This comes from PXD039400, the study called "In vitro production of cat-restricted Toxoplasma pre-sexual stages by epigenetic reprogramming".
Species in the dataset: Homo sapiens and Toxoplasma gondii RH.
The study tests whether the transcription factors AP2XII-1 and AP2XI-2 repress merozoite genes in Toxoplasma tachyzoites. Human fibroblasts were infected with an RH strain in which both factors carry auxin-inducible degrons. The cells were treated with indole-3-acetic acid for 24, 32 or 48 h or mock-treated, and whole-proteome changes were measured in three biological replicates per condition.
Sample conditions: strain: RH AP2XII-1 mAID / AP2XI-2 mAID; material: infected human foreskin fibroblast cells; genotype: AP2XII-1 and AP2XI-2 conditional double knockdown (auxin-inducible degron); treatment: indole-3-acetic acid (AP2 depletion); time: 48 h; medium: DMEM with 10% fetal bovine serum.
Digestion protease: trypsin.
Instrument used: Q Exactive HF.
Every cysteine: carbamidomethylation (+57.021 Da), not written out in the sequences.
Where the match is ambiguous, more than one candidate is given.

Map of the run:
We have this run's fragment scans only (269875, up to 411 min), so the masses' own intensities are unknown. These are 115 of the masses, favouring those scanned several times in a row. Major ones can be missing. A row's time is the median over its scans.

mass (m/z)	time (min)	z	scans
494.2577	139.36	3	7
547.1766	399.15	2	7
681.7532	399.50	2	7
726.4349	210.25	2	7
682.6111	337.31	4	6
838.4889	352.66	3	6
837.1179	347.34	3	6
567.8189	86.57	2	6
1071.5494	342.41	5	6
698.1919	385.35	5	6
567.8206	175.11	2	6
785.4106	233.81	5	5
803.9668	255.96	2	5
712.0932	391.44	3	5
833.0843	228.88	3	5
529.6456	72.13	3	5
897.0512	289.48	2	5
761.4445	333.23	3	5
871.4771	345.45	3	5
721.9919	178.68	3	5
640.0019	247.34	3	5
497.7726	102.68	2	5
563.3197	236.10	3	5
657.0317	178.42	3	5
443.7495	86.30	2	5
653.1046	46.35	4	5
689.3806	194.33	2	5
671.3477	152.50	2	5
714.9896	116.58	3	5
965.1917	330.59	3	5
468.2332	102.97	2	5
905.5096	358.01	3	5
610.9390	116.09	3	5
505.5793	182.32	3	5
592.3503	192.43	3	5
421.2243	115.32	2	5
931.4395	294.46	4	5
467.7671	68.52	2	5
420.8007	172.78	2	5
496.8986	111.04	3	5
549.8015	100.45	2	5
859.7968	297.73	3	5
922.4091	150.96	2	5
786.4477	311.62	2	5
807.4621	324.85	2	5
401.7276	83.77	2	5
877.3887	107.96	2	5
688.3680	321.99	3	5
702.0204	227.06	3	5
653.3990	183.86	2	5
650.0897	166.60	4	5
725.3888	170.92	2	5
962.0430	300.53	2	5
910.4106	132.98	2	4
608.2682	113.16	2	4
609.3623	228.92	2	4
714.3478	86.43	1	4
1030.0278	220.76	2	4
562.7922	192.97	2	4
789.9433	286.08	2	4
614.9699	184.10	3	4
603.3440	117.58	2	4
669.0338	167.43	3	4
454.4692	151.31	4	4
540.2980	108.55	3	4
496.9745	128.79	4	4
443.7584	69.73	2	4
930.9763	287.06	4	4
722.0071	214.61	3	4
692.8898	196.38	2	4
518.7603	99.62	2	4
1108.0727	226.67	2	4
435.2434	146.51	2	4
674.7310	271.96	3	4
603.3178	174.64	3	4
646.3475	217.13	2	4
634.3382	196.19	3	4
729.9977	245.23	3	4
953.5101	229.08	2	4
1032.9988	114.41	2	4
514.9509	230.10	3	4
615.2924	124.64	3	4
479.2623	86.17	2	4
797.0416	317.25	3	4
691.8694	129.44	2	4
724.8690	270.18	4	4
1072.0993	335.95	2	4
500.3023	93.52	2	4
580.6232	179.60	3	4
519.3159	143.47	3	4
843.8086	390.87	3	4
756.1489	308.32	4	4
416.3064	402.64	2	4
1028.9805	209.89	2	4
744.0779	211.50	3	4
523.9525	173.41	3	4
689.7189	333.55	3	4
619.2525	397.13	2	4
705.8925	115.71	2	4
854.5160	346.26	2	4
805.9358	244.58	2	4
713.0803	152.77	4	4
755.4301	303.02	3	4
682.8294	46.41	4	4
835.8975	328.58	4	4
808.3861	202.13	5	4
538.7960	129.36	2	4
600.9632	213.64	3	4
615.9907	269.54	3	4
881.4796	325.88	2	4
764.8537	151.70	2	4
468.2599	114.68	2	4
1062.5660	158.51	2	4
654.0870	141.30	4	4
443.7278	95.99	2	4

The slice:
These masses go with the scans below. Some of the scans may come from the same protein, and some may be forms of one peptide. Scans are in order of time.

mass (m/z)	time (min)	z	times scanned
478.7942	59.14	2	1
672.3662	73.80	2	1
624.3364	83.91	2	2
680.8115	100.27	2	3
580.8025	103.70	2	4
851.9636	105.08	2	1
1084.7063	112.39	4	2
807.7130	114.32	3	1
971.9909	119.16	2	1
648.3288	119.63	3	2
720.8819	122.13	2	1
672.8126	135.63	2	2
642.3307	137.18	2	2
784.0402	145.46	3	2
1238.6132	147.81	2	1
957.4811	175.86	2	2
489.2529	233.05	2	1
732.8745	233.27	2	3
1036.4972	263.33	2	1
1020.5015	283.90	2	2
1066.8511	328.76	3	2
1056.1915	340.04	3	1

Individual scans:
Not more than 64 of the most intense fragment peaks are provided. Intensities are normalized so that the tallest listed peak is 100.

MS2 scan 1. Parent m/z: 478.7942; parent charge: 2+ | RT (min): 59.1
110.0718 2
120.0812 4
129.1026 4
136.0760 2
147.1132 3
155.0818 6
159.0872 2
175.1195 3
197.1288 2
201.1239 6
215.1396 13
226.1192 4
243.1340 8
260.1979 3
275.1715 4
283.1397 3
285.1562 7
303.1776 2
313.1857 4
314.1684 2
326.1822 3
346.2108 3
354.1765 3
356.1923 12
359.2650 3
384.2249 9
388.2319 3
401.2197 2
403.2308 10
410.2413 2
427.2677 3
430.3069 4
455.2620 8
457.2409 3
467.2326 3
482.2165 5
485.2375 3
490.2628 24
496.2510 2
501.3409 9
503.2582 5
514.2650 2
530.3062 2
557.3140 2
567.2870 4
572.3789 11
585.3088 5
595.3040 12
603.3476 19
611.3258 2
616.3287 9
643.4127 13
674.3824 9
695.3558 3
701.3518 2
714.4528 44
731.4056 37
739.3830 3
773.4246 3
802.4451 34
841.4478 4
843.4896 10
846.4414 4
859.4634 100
Plausible peptides:
* LEAAAAAVIK, 0.99
Source protein: threonine--tRNA ligase (BN1205_007520, B9Q2S1, Toxoplasma gondii)
Peak identities:
714.4528: y_8
643.4127: y_7
215.1396: a_2
572.3789: y_6
843.4896: y_9
501.3409: y_5
243.1340: b_2
285.1562: internal AAAA
313.1857: internal AAAV
129.1026: y_1-H2O
430.3069: y_4
359.2650: y_3
260.1979: y_2
147.1132: y_1
314.1684: b_3

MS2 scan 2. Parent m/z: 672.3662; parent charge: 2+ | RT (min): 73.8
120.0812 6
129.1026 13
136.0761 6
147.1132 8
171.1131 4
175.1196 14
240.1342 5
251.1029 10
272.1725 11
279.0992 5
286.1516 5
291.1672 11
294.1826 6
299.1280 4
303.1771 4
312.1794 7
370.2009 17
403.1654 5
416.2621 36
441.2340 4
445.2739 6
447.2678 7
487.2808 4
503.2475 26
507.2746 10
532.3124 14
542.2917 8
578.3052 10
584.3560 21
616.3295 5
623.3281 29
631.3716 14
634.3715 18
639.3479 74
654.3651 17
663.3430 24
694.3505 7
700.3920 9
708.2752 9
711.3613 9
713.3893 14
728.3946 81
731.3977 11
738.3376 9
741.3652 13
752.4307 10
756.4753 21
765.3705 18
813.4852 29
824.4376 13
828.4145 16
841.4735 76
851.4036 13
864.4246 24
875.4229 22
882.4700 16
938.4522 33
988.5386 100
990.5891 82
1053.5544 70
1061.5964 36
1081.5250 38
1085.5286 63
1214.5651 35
Plausible peptides:
* REISIELPDGSK, 0.90
Source protein: threonine--tRNA ligase (BN1205_007520, B9Q2S1, Toxoplasma gondii)
Peak identities:
728.3946: b_6
841.4735: b_7
1053.5544: b_9
813.4852: a_7
503.2475: y_5
129.1026: y_1-H2O
291.1672: y_3
711.3613: b_6-NH3
147.1132: y_1
286.1516: b_2
616.3295: y_6

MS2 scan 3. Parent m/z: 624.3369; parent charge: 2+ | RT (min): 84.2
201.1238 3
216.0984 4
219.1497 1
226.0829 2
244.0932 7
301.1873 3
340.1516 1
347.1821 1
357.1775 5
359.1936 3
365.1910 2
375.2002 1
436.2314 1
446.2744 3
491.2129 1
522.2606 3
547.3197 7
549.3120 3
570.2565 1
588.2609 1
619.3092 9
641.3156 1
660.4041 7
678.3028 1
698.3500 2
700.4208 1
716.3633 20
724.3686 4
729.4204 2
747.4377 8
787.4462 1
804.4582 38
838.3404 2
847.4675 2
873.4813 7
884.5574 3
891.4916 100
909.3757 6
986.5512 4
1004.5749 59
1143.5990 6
Plausible peptides:
* NELSGSLTGLTR, 0.99
Source protein: threonine--tRNA ligase (BN1205_007520, B9Q2S1, Toxoplasma gondii)
Peak identities:
891.4916: y_9
1004.5749: y_10
804.4582: y_8
747.4377: y_7
547.3197: y_5
873.4813: y_9-H2O
660.4041: y_6
244.0932: b_2
357.1775: b_3
216.0984: a_2
446.2744: y_4
359.1936: internal GSLT
201.1238: internal LS
226.0829: b_2-H2O
729.4204: y_7-H2O
570.2565: b_6-H2O
588.2609: b_6
340.1516: b_3-NH3

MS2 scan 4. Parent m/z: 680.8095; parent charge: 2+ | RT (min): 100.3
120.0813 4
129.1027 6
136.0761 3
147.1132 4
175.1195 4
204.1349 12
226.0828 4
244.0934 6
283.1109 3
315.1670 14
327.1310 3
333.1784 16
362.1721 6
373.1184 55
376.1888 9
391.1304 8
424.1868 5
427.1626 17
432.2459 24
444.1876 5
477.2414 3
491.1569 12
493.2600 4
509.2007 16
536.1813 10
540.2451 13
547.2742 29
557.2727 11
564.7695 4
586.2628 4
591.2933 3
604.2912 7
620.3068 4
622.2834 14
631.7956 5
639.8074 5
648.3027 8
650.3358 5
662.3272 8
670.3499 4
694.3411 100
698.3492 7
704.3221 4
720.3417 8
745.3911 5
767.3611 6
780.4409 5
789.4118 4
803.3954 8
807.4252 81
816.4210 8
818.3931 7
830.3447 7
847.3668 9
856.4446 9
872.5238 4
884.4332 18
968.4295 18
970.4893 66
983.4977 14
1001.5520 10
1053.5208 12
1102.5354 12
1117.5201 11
Plausible peptides:
* ENM[Oxidation]YLFDVEGK, 0.99
Source protein: threonine--tRNA ligase (BN1205_007520, B9Q2S1, Toxoplasma gondii)
Peak identities:
694.3411: y_6
807.4252: y_7
970.4893: y_8
373.1184: b_3-H2O
547.2742: y_5
432.2459: y_4
333.1784: y_3
315.1670: y_3-H2O
204.1349: y_2
1053.5208: y_9-CH4SO
1117.5201: y_9
536.1813: b_4-H2O
376.1888: internal LFD
391.1304: b_3
129.1027: y_1-H2O
244.0934: b_2
362.1721: internal FDV
226.0828: b_2-H2O
147.1132: y_1
789.4118: y_7-H2O
120.0813: imm. F
136.0761: imm. Y
327.1310: b_3-CH4SO

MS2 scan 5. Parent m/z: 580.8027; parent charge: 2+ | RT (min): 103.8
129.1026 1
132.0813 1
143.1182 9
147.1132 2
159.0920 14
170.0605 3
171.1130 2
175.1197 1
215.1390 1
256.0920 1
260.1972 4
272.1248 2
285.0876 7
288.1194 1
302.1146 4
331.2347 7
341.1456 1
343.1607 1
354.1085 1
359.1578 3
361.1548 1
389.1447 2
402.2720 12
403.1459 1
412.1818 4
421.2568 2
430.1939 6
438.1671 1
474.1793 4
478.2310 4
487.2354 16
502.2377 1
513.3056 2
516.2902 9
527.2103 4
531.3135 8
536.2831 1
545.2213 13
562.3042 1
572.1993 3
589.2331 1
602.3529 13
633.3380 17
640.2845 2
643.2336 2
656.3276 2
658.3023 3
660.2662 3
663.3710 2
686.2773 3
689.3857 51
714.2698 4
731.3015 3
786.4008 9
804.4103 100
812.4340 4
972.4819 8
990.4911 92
Plausible peptides:
* AVWDSAEAALK, 0.99
Source protein: threonine--tRNA ligase (BN1205_007520, B9Q2S1, Toxoplasma gondii)
Peak identities:
804.4103: y_8
990.4911: y_9
689.3857: y_7
487.2354: y_9-NH3²⁺
159.0920: imm. W
602.3529: y_6
402.2720: y_4
143.1182: a_2
786.4008: y_8-H2O
972.4819: y_9-H2O
531.3135: y_5
331.2347: y_3
260.1972: y_2
302.1146: internal WD
359.1578: internal SAEA
272.1248: internal AEA
171.1130: b_2
147.1132: y_1
389.1447: internal WDS
513.3056: y_5-H2O
403.1459: internal DSAE
536.2831: y_10-H2O²⁺
343.1607: internal AEAA
129.1026: y_1-H2O
288.1194: internal SAE

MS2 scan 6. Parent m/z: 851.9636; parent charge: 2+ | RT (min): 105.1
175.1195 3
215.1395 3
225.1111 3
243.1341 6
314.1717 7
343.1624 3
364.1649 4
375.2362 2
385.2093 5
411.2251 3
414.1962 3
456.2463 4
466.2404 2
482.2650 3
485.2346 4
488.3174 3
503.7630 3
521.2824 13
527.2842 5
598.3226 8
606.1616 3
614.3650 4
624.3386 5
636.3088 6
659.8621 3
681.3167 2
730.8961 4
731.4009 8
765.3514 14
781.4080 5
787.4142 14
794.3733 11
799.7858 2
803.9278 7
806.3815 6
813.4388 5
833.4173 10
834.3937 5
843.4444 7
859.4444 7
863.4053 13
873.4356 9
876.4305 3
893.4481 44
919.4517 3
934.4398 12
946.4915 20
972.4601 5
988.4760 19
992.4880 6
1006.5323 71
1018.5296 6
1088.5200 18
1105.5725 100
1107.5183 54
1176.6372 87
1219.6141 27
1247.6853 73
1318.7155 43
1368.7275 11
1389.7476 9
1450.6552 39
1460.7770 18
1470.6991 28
Against scan 1, this peptide measures about 746.34 Da heavier. Recurring here: scan 1's b_2 and b_3. Moved by the same mass: that scan's y_1 to 893.4481 (y_7 here), y_2 to 1006.5323 (y_8 here), y_4 to 1176.6372 (y_10 here), y_5 to 1247.6853 (y_11 here), y_6 to 1318.7155 (y_12 here).
Plausible peptides:
* LEAAAAAVIKEDQAFR, 0.99
Source protein: threonine--tRNA ligase (BN1205_007520, B9Q2S1, Toxoplasma gondii)
Peak identities:
1176.6372: y_10
1247.6853: y_11
1006.5323: y_8
893.4481: y_7
1318.7155: y_12
1460.7770: y_14
765.3514: y_6
521.2824: y_4
1389.7476: y_13
598.3226: b_7
314.1717: b_3
843.4444: prec-NH3²⁺
636.3088: y_5
243.1341: b_2
624.3386: y_11²⁺
385.2093: b_4
527.2842: b_6
730.8961: y_14²⁺
456.2463: b_5
343.1624: internal EAAA
503.7630: y_8²⁺
876.4305: y_7-NH3
215.1395: a_2
659.8621: y_12²⁺
175.1195: y_1
Probably co-isolated: TQESCGEGLHGTGETAAGYSFFSR, 3+, precursor 850.37. Ions: y_6 806.3815, y_7 863.4053, y_8 934.4398, y_14 1450.6552

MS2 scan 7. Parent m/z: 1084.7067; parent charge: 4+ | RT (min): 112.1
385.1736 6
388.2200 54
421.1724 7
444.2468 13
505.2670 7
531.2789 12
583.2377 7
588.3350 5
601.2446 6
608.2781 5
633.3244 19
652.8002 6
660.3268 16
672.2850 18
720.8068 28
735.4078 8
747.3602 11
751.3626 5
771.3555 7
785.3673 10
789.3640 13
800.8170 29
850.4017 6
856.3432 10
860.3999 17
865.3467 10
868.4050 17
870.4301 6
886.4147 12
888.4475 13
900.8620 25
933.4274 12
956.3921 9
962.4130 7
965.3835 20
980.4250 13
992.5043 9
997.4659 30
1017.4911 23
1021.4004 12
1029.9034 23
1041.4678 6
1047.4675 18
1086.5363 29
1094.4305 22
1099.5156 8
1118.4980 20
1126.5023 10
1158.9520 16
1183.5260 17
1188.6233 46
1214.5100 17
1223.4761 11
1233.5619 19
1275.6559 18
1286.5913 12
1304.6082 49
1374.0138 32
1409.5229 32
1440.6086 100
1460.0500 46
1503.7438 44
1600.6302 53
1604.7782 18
Plausible peptides:
* VLYEQPSAESEAITAADDEEEEEAECPCGEHAEESPAEK, 0.99
Source protein: threonine--tRNA ligase (BN1205_007520, B9Q2S1, Toxoplasma gondii)
Peak identities:
1440.6086: y_13
1600.6302: y_14
1304.6082: b_12
1460.0500: y_26²⁺
1374.0138: y_24²⁺
1409.5229: y_25²⁺
997.4659: y_9
800.8170: y_14²⁺
720.8068: y_13²⁺
900.8620: y_16²⁺
1029.9034: y_18²⁺
1017.4911: b_9
1094.4305: y_19²⁺
965.3835: y_17²⁺
633.3244: b_5
1233.5619: b_11
672.2850: y_12²⁺
1183.5260: y_11
860.3999: y_8
1158.9520: y_20²⁺
660.3268: y_6
789.3640: y_7
980.4250: y_9-NH3
888.4475: b_8
444.2468: y_4
1021.4004: y_18-NH3²⁺
531.2789: y_5
1286.5913: b_12-H2O
1223.4761: y_21²⁺
1126.5023: y_10
856.3432: y_15-H2O²⁺
865.3467: y_15²⁺
771.3555: y_7-H2O
421.1724: internal YEQ
505.2670: b_4
601.2446: internal PSAESE
385.1736: internal PSAE
870.4301: b_8-H2O
Probably co-isolated: ITYGETGGNSPVQEFTVPGSK, 2+, precursor 1084.53. Ions: y_4 388.2200, y_6 588.3350, y_7 735.4078, y_9 992.5043, y_11 1188.6233, y_12 1275.6559, y_15 1503.7438

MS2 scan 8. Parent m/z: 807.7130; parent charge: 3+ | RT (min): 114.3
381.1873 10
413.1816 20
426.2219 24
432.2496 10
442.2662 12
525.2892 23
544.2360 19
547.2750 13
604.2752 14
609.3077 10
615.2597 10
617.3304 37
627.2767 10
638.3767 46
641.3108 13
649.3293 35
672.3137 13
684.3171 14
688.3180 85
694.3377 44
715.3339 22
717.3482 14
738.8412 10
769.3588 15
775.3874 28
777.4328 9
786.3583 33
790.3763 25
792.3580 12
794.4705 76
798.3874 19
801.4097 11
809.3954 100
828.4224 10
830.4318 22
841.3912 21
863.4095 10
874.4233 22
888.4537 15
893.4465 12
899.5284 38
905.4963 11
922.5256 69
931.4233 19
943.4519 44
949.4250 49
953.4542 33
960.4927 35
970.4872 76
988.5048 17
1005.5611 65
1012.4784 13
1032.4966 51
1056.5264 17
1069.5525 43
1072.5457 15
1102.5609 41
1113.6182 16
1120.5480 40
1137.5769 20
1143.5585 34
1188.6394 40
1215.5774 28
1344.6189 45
Compared with scan 4, the neutral mass is about 1060.51 Da heavier. Shared peaks include scan 4's y_4, y_5, y_6 and y_8.
Plausible peptides:
* VSGHYQNYKENMYLFDVEGK, 0.99
Source protein: threonine--tRNA ligase (BN1205_007520, B9Q2S1, Toxoplasma gondii)
Peak identities:
809.3954: y_13-H2O²⁺
970.4872: y_8
949.4250: b_8
1344.6189: y_11
694.3377: y_6
786.3583: b_7
953.4542: y_8-NH3
1215.5774: y_10
931.4233: b_8-H2O
1012.4784: y_16-NH3²⁺
672.3137: b_6
547.2750: y_5
381.1873: b_4
432.2496: y_4

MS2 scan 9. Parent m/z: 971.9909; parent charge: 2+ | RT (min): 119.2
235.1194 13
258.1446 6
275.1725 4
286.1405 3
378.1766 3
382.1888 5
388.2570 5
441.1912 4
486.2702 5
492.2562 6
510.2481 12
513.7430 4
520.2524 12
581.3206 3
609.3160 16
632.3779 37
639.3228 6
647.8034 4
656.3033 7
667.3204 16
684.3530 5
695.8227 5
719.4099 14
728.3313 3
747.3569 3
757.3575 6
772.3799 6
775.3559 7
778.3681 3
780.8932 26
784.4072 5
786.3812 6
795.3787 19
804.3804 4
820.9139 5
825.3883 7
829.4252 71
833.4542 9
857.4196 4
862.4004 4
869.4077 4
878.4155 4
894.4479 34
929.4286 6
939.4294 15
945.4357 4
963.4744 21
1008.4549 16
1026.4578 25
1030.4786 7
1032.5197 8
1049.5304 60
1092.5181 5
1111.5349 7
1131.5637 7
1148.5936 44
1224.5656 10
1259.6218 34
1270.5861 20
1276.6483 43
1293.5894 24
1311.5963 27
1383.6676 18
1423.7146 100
Plausible peptides:
* IGDPHFQVSENSPFLQK, 0.99
Source protein: threonine--tRNA ligase (BN1205_007520, B9Q2S1, Toxoplasma gondii)
Peak identities:
1423.7146: y_12
829.4252: y_14²⁺
1049.5304: y_9
1148.5936: y_10
1276.6483: y_11
632.3779: y_5
1259.6218: y_11-NH3
894.4479: b_8
1311.5963: b_12
780.8932: y_13²⁺
1293.5894: b_12-H2O
963.4744: prec-NH3²⁺
795.3787: b_7
609.3160: internal PHFQV
667.3204: b_6
719.4099: y_6
235.1194: internal PH
520.2524: b_5
510.2481: internal PHFQ
1224.5656: b_11
833.4542: y_7
656.3033: b_12²⁺
1131.5637: y_10-NH3
258.1446: a_3
772.3799: y_13-NH3²⁺
492.2562: a_5
639.3228: a_6
388.2570: y_3
1092.5181: b_10-H2O
695.8227: b_13-H2O²⁺
486.2702: internal PFLQ
820.9139: y_14-NH3²⁺
382.1888: internal PHF
878.4155: y_15-NH3²⁺
275.1725: y_2
778.3681: b_14²⁺
286.1405: b_3

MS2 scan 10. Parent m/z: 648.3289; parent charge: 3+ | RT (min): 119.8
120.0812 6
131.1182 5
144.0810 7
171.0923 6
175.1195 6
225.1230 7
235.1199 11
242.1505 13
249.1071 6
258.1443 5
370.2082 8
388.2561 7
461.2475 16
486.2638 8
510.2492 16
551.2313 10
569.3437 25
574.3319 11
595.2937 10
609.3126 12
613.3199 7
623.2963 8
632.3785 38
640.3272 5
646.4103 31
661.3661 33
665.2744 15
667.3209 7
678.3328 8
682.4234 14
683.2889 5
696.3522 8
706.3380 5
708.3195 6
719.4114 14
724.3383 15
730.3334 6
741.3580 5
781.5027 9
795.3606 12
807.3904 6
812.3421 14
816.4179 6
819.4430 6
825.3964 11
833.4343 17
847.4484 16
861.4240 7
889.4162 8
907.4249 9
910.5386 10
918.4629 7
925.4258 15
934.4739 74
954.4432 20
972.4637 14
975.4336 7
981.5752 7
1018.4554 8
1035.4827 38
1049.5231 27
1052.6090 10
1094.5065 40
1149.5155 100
Same neutral mass as scan 9, in a different charge state. Shared peaks include that scan's b_6, y_3, y_5, y_6 and y_9.
Plausible peptides:
* IGDPHFQVSENSPFLQK, 0.90
Source protein: threonine--tRNA ligase (BN1205_007520, B9Q2S1, Toxoplasma gondii)
Peak identities:
632.3785: y_5
1049.5231: y_9
719.4114: y_6
388.2561: y_3
667.3209: b_6
120.0812: imm. F
258.1443: a_3
Probably co-isolated: EIAAEVLPISPR, 2+, precursor 647.87. Ions: y_1 175.1195, y_5 569.3437, b_6 613.3199, y_6 682.4234, y_8 910.5386, y_9 981.5752, y_10 1052.6090

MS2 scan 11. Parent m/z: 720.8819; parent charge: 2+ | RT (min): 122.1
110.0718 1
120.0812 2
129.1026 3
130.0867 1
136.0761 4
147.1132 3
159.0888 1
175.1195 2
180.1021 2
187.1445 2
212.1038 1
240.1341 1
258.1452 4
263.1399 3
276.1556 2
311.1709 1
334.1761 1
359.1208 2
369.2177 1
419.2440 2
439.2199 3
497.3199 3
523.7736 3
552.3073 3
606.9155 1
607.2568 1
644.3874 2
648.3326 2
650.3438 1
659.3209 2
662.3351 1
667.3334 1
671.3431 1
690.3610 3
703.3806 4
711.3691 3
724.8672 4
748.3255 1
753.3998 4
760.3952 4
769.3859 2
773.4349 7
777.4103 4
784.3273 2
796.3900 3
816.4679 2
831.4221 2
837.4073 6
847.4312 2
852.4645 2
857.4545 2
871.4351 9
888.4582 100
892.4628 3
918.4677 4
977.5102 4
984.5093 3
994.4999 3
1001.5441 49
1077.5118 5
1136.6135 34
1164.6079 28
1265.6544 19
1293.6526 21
Plausible peptides:
* RLQVFEDLYEK with an M+1 precursor, 0.99
Source protein: threonine--tRNA ligase (BN1205_007520, B9Q2S1, Toxoplasma gondii)
Peak identities:
888.4582: b_7
1001.5441: b_8
1136.6135: a_9
1164.6079: b_9
1293.6526: b_10
1265.6544: y_10-H2O
871.4351: b_7-NH3
773.4349: b_6
136.0761: imm. Y
258.1452: y_2-H2O
711.3691: prec-H2O²⁺
984.5093: b_8-NH3
552.3073: y_4
439.2199: y_3
497.3199: b_4
129.1026: y_1-H2O
147.1132: y_1
276.1556: y_2
644.3874: b_5
120.0812: imm. F
667.3334: y_5
130.0867: y_1-NH3

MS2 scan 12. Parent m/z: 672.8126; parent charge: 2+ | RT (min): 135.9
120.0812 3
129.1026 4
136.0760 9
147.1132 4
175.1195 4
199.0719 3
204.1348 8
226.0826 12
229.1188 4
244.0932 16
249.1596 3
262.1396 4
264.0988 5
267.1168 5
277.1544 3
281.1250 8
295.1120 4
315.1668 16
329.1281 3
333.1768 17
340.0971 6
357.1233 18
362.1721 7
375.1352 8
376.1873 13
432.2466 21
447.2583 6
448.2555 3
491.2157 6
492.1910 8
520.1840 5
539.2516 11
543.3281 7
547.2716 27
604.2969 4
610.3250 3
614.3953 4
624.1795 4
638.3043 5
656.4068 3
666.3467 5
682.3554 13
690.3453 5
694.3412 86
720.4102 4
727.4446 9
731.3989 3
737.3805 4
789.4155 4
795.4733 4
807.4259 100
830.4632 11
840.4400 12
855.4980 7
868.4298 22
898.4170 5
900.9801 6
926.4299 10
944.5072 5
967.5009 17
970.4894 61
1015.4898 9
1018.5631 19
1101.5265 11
Relative to scan 4, this peptide measures about 15.99 Da lighter. Shared peaks include scan 4's y_1, y_2, y_3, y_4, y_5, y_6, y_7 and y_8. Shifted by that mass: scan 4's b_3 to 375.1352, y_9 to 1101.5265.
Plausible peptides:
* ENMYLFDVEGK, 0.99
Source protein: threonine--tRNA ligase (BN1205_007520, B9Q2S1, Toxoplasma gondii)
Peak identities:
807.4259: y_7
694.3412: y_6
970.4894: y_8
547.2716: y_5
432.2466: y_4
357.1233: b_3-H2O
333.1768: y_3
244.0932: b_2
315.1668: y_3-H2O
376.1873: internal LFD
226.0826: b_2-H2O
1101.5265: y_9
539.2516: internal YLFD
136.0760: imm. Y
204.1348: y_2
375.1352: b_3
362.1721: internal FDV
491.2157: internal FDVE
520.1840: b_4-H2O
267.1168: internal MY-CO
229.1188: internal VE
295.1120: internal MY
129.1026: y_1-H2O
789.4155: y_7-H2O
147.1132: y_1
249.1596: internal YL-CO
120.0812: imm. F
277.1544: internal YL

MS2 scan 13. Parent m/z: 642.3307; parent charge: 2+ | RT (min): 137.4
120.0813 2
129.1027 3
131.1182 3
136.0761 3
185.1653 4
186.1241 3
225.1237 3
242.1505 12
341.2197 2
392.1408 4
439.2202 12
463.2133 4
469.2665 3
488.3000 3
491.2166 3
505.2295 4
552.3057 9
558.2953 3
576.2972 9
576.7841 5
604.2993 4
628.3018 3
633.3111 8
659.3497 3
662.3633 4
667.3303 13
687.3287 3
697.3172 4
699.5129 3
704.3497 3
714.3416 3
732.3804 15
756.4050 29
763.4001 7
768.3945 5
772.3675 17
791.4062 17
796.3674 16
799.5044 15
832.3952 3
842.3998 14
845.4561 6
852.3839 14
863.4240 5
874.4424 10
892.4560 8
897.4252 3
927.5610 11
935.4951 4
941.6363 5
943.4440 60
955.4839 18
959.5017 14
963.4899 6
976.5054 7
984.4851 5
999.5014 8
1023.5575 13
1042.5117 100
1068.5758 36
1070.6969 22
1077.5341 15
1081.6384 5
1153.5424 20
Plausible peptides:
* LQVFEDLYEK, 0.99
Source protein: threonine--tRNA ligase (BN1205_007520, B9Q2S1, Toxoplasma gondii)
Peak identities:
1042.5117: y_8
943.4440: y_7
1153.5424: y_9-NH3
796.3674: y_6
667.3303: y_5
242.1505: b_2
439.2202: y_3
552.3057: y_4
576.7841: y_9-H2O²⁺
505.2295: internal FEDL
225.1237: b_2-NH3
491.2166: internal VFED
714.3416: b_6-H2O
129.1027: y_1-H2O
136.0761: imm. Y
341.2197: b_3
120.0813: imm. F

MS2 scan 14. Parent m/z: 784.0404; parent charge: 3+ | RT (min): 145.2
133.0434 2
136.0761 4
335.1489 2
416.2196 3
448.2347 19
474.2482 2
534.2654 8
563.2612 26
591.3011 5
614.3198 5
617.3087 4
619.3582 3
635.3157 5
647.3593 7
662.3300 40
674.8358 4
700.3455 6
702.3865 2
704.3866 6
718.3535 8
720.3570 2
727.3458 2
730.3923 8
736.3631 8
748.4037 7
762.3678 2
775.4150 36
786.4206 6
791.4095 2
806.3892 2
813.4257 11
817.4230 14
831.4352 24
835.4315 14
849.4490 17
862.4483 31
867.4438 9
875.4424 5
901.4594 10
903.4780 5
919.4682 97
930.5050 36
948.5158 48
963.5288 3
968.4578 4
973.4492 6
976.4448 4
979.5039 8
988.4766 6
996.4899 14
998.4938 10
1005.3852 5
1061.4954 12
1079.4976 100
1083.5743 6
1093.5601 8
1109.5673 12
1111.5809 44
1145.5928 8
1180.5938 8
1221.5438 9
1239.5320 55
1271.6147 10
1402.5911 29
Plausible peptides:
* IPEHGLTTVYCCGSLVDLCR, 0.99
Source protein: threonine--tRNA ligase (BN1205_007520, B9Q2S1, Toxoplasma gondii)
Peak identities:
1079.4976: y_9
919.4682: y_8
1239.5320: y_10
948.5158: b_9
1111.5809: b_10
662.3300: y_5
930.5050: b_9-H2O
775.4150: y_6
862.4483: y_7
1402.5911: y_11
563.2612: y_4
831.4352: b_8-H2O
448.2347: y_3
849.4490: b_8
1061.4954: y_9-H2O
1271.6147: b_11
901.4594: y_8-H2O
1093.5601: b_10-H2O
730.3923: b_7-H2O
534.2654: b_5
748.4037: b_7
647.3593: b_6
635.3157: internal PEHGLT
136.0761: imm. Y
619.3582: a_6
416.2196: b_8-H2O²⁺
335.1489: y_2
133.0434: imm. C(cam)

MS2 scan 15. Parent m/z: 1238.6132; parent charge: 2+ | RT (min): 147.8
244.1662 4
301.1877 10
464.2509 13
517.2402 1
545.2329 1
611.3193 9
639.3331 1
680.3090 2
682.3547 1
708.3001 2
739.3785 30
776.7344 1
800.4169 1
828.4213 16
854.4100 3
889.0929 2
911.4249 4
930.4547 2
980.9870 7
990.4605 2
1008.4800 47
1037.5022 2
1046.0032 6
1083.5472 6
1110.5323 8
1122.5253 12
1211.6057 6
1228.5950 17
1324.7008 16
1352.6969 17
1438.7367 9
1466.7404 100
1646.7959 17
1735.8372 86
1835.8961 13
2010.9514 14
Plausible peptides:
* AALEETGRPWQLNPGDGAFYGPK with an M+2 precursor, 0.99
Source protein: threonine--tRNA ligase (BN1205_007520, B9Q2S1, Toxoplasma gondii)
Peak identities:
1466.7404: b_13
1735.8372: b_16
1008.4800: y_10
739.3785: y_7
1646.7959: y_15
1228.5950: prec-H2O²⁺
1352.6969: b_12
828.4213: b_8
1324.7008: a_12
2010.9514: b_19
464.2509: y_4
1122.5253: y_11
301.1877: y_3
611.3193: y_5
1438.7367: a_13
980.9870: y_18²⁺
911.4249: y_9
244.1662: y_2
854.4100: y_8
990.4605: y_10-H2O
682.3547: y_6
545.2329: internal PGDGAF

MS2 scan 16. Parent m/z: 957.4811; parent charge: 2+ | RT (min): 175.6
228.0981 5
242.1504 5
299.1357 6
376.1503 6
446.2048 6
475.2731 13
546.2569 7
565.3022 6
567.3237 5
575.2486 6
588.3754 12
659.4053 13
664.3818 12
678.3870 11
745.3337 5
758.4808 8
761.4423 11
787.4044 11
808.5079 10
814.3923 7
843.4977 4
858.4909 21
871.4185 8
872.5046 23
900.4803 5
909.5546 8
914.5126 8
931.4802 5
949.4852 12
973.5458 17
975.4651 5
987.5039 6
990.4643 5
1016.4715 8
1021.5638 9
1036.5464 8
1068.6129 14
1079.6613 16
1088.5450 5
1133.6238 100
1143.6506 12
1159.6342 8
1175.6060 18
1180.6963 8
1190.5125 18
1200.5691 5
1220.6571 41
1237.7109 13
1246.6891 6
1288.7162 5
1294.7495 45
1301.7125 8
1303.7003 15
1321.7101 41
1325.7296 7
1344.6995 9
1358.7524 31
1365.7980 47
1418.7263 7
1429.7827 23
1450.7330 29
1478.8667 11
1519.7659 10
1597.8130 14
Plausible peptides:
* SGTAFETSPYDVALQISK, 0.90
Source protein: threonine--tRNA ligase (BN1205_007520, B9Q2S1, Toxoplasma gondii)
Peak identities:
1133.6238: y_10
1220.6571: y_11
1321.7101: y_12
1450.7330: y_13
1303.7003: y_12-H2O
1597.8130: y_14
659.4053: y_6
588.3754: y_5
758.4808: y_7
546.2569: internal PYDVA
376.1503: internal PYD
299.1357: b_4-H2O
575.2486: b_6-H2O
446.2048: b_5-H2O
567.3237: y_10²⁺
228.0981: b_3-H2O

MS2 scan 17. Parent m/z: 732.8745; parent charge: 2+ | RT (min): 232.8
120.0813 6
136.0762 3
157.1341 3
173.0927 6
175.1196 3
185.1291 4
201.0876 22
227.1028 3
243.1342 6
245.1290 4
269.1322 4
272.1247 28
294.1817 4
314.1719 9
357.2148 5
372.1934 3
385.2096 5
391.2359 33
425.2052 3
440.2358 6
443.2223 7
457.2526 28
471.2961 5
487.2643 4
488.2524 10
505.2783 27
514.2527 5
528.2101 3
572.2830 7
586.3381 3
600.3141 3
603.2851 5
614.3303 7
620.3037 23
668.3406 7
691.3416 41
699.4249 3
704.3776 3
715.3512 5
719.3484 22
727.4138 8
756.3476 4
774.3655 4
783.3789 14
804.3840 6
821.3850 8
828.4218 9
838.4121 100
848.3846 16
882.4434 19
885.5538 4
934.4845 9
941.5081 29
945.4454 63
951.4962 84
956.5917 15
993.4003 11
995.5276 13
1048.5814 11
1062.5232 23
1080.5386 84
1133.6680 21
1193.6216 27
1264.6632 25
Plausible peptides:
* AEALELFADNPFK, 0.99
Source protein: threonine--tRNA ligase (BN1205_007520, B9Q2S1, Toxoplasma gondii)
Peak identities:
838.4121: y_7
951.4962: y_8
1080.5386: y_9
691.3416: y_6
391.2359: y_3
272.1247: b_3
505.2783: y_4
1193.6216: y_10
1264.6632: y_11
620.3037: y_5
1062.5232: y_9-H2O
201.0876: b_2
488.2524: y_4-NH3
314.1719: internal EAL
821.3850: y_7-NH3
173.0927: a_2
243.1342: internal LE
120.0813: imm. F
357.2148: a_4
385.2096: b_4
514.2527: b_5
603.2851: y_5-NH3
294.1817: y_2
487.2643: y_4-H2O
185.1291: internal AL
245.1290: internal PF
157.1341: internal AL-CO
Probably co-isolated: ILYSHLVDYFPEFDGPQR, 3+, precursor 732.70. Ions: y_1 175.1196, y_4 457.2526, y_5 572.2830, b_5 614.3303, y_6 719.3484, b_6 727.4138, b_8 941.5081, y_8 945.4454

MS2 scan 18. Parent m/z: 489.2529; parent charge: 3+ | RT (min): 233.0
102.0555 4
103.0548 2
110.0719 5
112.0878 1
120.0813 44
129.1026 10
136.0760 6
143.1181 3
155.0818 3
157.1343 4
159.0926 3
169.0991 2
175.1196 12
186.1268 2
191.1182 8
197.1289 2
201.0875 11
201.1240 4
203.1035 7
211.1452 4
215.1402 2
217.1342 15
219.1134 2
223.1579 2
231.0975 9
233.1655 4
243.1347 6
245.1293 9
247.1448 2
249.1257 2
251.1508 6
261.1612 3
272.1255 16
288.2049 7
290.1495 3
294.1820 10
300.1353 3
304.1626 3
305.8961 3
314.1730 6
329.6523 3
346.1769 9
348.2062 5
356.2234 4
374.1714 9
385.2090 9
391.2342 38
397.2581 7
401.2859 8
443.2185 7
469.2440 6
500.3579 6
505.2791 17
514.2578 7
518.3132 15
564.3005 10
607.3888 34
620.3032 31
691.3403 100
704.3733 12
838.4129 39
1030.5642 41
Plausible peptides:
* AEALELFADNPFK with an M+1 precursor, 0.99
Source protein: threonine--tRNA ligase (BN1205_007520, B9Q2S1, Toxoplasma gondii)
Peak identities:
691.3403: y_6
120.0813: imm. F
838.4129: y_7
391.2342: y_3
620.3032: y_5
505.2791: y_4
272.1255: b_3
217.1342: internal PF-CO
201.0875: b_2
129.1026: y_1-H2O
294.1820: y_2
346.1769: y_6²⁺
385.2090: b_4
245.1293: internal PF
191.1182: internal FA-CO
443.2185: internal EALE
514.2578: b_5
243.1347: internal LE
314.1730: internal EAL
102.0555: imm. E
233.1655: internal LF-CO
261.1612: internal LF
219.1134: internal FA
215.1402: internal LE-CO

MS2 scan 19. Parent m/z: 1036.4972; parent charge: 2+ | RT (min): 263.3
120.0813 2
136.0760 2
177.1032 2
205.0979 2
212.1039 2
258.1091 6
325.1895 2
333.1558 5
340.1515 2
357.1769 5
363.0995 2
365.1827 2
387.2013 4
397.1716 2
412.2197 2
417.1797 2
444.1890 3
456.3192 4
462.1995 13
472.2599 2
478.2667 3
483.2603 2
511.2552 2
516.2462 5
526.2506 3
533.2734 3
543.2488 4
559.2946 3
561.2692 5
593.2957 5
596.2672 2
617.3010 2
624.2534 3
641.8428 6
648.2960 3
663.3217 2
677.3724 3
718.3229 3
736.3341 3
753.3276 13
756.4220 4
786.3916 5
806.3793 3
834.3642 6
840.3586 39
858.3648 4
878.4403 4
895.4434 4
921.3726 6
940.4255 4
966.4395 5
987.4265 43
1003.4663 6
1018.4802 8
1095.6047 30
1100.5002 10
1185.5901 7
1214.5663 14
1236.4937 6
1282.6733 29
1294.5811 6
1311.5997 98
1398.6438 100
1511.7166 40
Plausible peptides:
* GFQEVISPNIFSCDLW[Dioxidation]K, 0.90
Source protein: threonine--tRNA ligase (BN1205_007520, B9Q2S1, Toxoplasma gondii)
Peak identities:
1398.6438: y_11
1311.5997: y_10
987.4265: y_7
1511.7166: y_12
840.3586: y_6
1214.5663: y_9
753.3276: y_5
462.1995: b_4
1100.5002: y_8
1294.5811: y_10-NH3
258.1091: internal QE
593.2957: y_4
561.2692: b_5
333.1558: b_3
357.1769: internal QEV
533.2734: a_5
444.1890: b_4-H2O
478.2667: y_3
472.2599: internal PNIF
412.2197: internal ISPN
325.1895: internal PNI
120.0813: imm. F
212.1039: internal PN
365.1827: y_2
205.0979: b_2
177.1032: a_2
363.0995: internal SCD

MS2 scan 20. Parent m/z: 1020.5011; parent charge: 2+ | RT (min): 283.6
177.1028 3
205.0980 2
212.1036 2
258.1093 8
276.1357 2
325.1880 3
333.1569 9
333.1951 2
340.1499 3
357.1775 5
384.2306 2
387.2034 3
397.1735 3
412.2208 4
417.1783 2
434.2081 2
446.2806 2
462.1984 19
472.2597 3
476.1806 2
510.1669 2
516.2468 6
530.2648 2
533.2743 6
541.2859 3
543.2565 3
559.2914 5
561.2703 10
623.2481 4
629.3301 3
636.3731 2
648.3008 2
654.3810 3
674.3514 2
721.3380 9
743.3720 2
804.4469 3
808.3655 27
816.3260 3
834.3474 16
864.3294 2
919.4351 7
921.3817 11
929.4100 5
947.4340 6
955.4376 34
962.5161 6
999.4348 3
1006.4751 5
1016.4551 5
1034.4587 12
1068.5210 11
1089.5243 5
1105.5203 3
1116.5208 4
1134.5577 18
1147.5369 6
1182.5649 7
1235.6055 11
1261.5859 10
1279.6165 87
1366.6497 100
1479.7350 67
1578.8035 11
Against scan 19, the neutral mass is about 31.99 Da lighter. The peaks in common include scan 19's b_2, b_3, b_4 and b_5. Moved by the same mass: scan 19's y_2 to 333.1951, y_3 to 446.2806, y_5 to 721.3380, y_6 to 808.3655, y_7 to 955.4376.
Plausible peptides:
* GFQEVISPNIFSCDLWK, 0.99
Source protein: threonine--tRNA ligase (BN1205_007520, B9Q2S1, Toxoplasma gondii)
Peak identities:
1366.6497: y_11
1279.6165: y_10
1479.7350: y_12
955.4376: y_7
808.3655: y_6
462.1984: b_4
1068.5210: y_8
1578.8035: y_13
561.2703: b_5
721.3380: y_5
333.1569: b_3
258.1093: internal QE
1182.5649: y_9
533.2743: a_5
357.1775: internal QEV
559.2914: internal PNIFS
412.2208: internal ISPN
325.1880: internal PNI
472.2597: internal PNIF
543.2565: b_5-H2O
177.1028: a_2
205.0980: b_2
333.1951: y_2
446.2806: y_3
674.3514: b_6
434.2081: a_4
743.3720: b_7-H2O
276.1357: internal FQ
476.1806: internal SCDL
510.1669: internal FSCD
212.1036: internal PN

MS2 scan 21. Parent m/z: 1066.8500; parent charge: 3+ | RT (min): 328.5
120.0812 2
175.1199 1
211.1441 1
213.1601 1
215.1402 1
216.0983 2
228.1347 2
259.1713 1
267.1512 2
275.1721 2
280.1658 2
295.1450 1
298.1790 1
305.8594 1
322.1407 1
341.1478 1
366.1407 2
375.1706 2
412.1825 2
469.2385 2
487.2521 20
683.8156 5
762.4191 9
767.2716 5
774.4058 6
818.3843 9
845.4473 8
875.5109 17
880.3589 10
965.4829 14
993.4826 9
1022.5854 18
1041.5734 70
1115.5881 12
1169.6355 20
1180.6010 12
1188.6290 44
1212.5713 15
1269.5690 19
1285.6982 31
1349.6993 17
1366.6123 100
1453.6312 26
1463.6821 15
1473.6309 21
Plausible peptides:
* VLGQNLHLFFFDTNVSPGSCFW[Dioxidation]LPDGAK, 0.40
Source protein: threonine--tRNA ligase (BN1205_007520, B9Q2S1, Toxoplasma gondii), if the peptide is right
Peak identities:
1366.6123: y_12
1453.6312: y_13
1169.6355: b_10
487.2521: y_5
1269.5690: y_11
1022.5854: b_9
875.5109: b_8
965.4829: y_8
762.4191: b_7
683.8156: y_12²⁺
275.1721: y_3
469.2385: y_5-H2O
267.1512: internal FF-CO
120.0812: imm. F
216.0983: internal TN
228.1347: internal NL
295.1450: internal FF
341.1478: internal PDGA
213.1601: b_2
211.1441: internal LP

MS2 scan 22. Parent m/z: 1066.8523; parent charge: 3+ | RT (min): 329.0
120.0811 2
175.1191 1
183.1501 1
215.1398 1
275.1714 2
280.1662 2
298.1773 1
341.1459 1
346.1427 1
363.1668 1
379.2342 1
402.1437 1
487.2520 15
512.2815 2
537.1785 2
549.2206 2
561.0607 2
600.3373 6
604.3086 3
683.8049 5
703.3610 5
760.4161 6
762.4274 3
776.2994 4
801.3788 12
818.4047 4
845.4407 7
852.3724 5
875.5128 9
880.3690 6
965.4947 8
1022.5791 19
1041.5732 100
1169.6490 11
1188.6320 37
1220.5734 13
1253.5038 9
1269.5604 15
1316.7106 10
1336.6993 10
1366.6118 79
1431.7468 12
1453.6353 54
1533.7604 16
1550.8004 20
Plausible peptides:
* VLGQNLHLFFFDTNVSPGSCFW[Dioxidation]LPDGAK, 0.90
Source protein: threonine--tRNA ligase (BN1205_007520, B9Q2S1, Toxoplasma gondii)
Peak identities:
1366.6118: y_12
1453.6353: y_13
1022.5791: b_9
1269.5604: y_11
487.2520: y_5
801.3788: y_7-NH3
1431.7468: b_12
1169.6490: b_10
1316.7106: b_11
875.5128: b_8
965.4947: b_17²⁺
600.3373: y_6
683.8049: y_12²⁺
818.4047: y_7
762.4274: b_7
275.1714: y_3
512.2815: b_5
120.0811: imm. F
402.1437: internal PGSC
341.1459: internal PDGA

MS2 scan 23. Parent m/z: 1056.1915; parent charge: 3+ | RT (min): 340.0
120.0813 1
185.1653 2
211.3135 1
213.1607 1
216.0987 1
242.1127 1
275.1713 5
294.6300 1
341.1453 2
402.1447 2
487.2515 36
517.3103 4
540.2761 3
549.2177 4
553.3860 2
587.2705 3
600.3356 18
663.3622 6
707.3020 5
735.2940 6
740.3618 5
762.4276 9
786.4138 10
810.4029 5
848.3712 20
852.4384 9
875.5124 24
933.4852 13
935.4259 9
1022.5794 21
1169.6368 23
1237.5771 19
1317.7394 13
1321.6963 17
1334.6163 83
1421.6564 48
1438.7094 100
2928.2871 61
Against scan 22, this peptide measures about 31.98 Da lighter. Recurring here: that scan's b_7, b_8, b_9, b_10, y_3, y_5 and y_6. Moved by the same mass: scan 22's y_7 to 786.4138, y_11 to 1237.5771, y_12 to 1334.6163, y_13 to 1421.6564.
Plausible peptides:
* VLGQNLHLFFFDTNVSPGSCFWLPDGAK, 0.90
Source protein: threonine--tRNA ligase (BN1205_007520, B9Q2S1, Toxoplasma gondii)
Peak identities:
1334.6163: y_12
1421.6564: y_13
487.2515: y_5
875.5124: b_8
1169.6368: b_10
1022.5794: b_9
1237.5771: y_11
600.3356: y_6
933.4852: y_8
786.4138: y_7
762.4276: b_7
735.2940: internal PGSCFW
275.1713: y_3
341.1453: internal PDGA
185.1653: a_2
402.1447: internal PGSC
120.0813: imm. F
213.1607: b_2
242.1127: internal SPG
216.0987: internal TN

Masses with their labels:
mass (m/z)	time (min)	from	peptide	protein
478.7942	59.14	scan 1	LEAAAAAVIK	threonine--tRNA ligase (B9Q2S1)
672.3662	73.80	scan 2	REISIELPDGSK	threonine--tRNA ligase (B9Q2S1)
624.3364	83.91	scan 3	NELSGSLTGLTR	threonine--tRNA ligase (B9Q2S1)
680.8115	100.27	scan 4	ENM[Oxidation]YLFDVEGK	threonine--tRNA ligase (B9Q2S1)
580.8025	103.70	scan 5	AVWDSAEAALK	threonine--tRNA ligase (B9Q2S1)
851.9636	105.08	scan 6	LEAAAAAVIKEDQAFR	threonine--tRNA ligase (B9Q2S1)
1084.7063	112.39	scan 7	VLYEQPSAESEAITAADDEEEEEAECPCGEHAEESPAEK	threonine--tRNA ligase (B9Q2S1)
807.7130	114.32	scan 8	VSGHYQNYKENMYLFDVEGK	threonine--tRNA ligase (B9Q2S1)
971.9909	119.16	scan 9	IGDPHFQVSENSPFLQK	threonine--tRNA ligase (B9Q2S1)
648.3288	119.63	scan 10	IGDPHFQVSENSPFLQK	threonine--tRNA ligase (B9Q2S1)
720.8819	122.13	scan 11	RLQVFEDLYEK with an M+1 precursor	threonine--tRNA ligase (B9Q2S1)
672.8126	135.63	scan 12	ENMYLFDVEGK	threonine--tRNA ligase (B9Q2S1)
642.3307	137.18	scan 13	LQVFEDLYEK	threonine--tRNA ligase (B9Q2S1)
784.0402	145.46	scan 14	IPEHGLTTVYCCGSLVDLCR	threonine--tRNA ligase (B9Q2S1)
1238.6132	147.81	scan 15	AALEETGRPWQLNPGDGAFYGPK with an M+2 precursor	threonine--tRNA ligase (B9Q2S1)
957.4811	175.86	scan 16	SGTAFETSPYDVALQISK	threonine--tRNA ligase (B9Q2S1)
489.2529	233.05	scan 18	AEALELFADNPFK with an M+1 precursor	threonine--tRNA ligase (B9Q2S1)
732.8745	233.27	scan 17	AEALELFADNPFK	threonine--tRNA ligase (B9Q2S1)
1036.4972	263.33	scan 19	GFQEVISPNIFSCDLW[Dioxidation]K	threonine--tRNA ligase (B9Q2S1)
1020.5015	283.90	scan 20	GFQEVISPNIFSCDLWK	threonine--tRNA ligase (B9Q2S1)
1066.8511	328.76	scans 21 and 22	VLGQNLHLFFFDTNVSPGSCFW[Dioxidation]LPDGAK	threonine--tRNA ligase (B9Q2S1)
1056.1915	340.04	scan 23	VLGQNLHLFFFDTNVSPGSCFWLPDGAK	threonine--tRNA ligase (B9Q2S1)

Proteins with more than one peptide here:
- Scans 1, 2, 3, 4, 5, 6, 7, 8, 9, 10, 11, 12, 13, 14, 15, 16, 17, 18, 19, 20, 22 and 23: 17 peptides of threonine--tRNA ligase (BN1205_007520, B9Q2S1, Toxoplasma gondii). These scans cover residues 79-106, 117-128, 130-147, 158-196, 275-290, 297-309, 317-336, 399-426, 443-479, 518-529 and 585-618 of its 844 residues. Scan 21 may belong here too.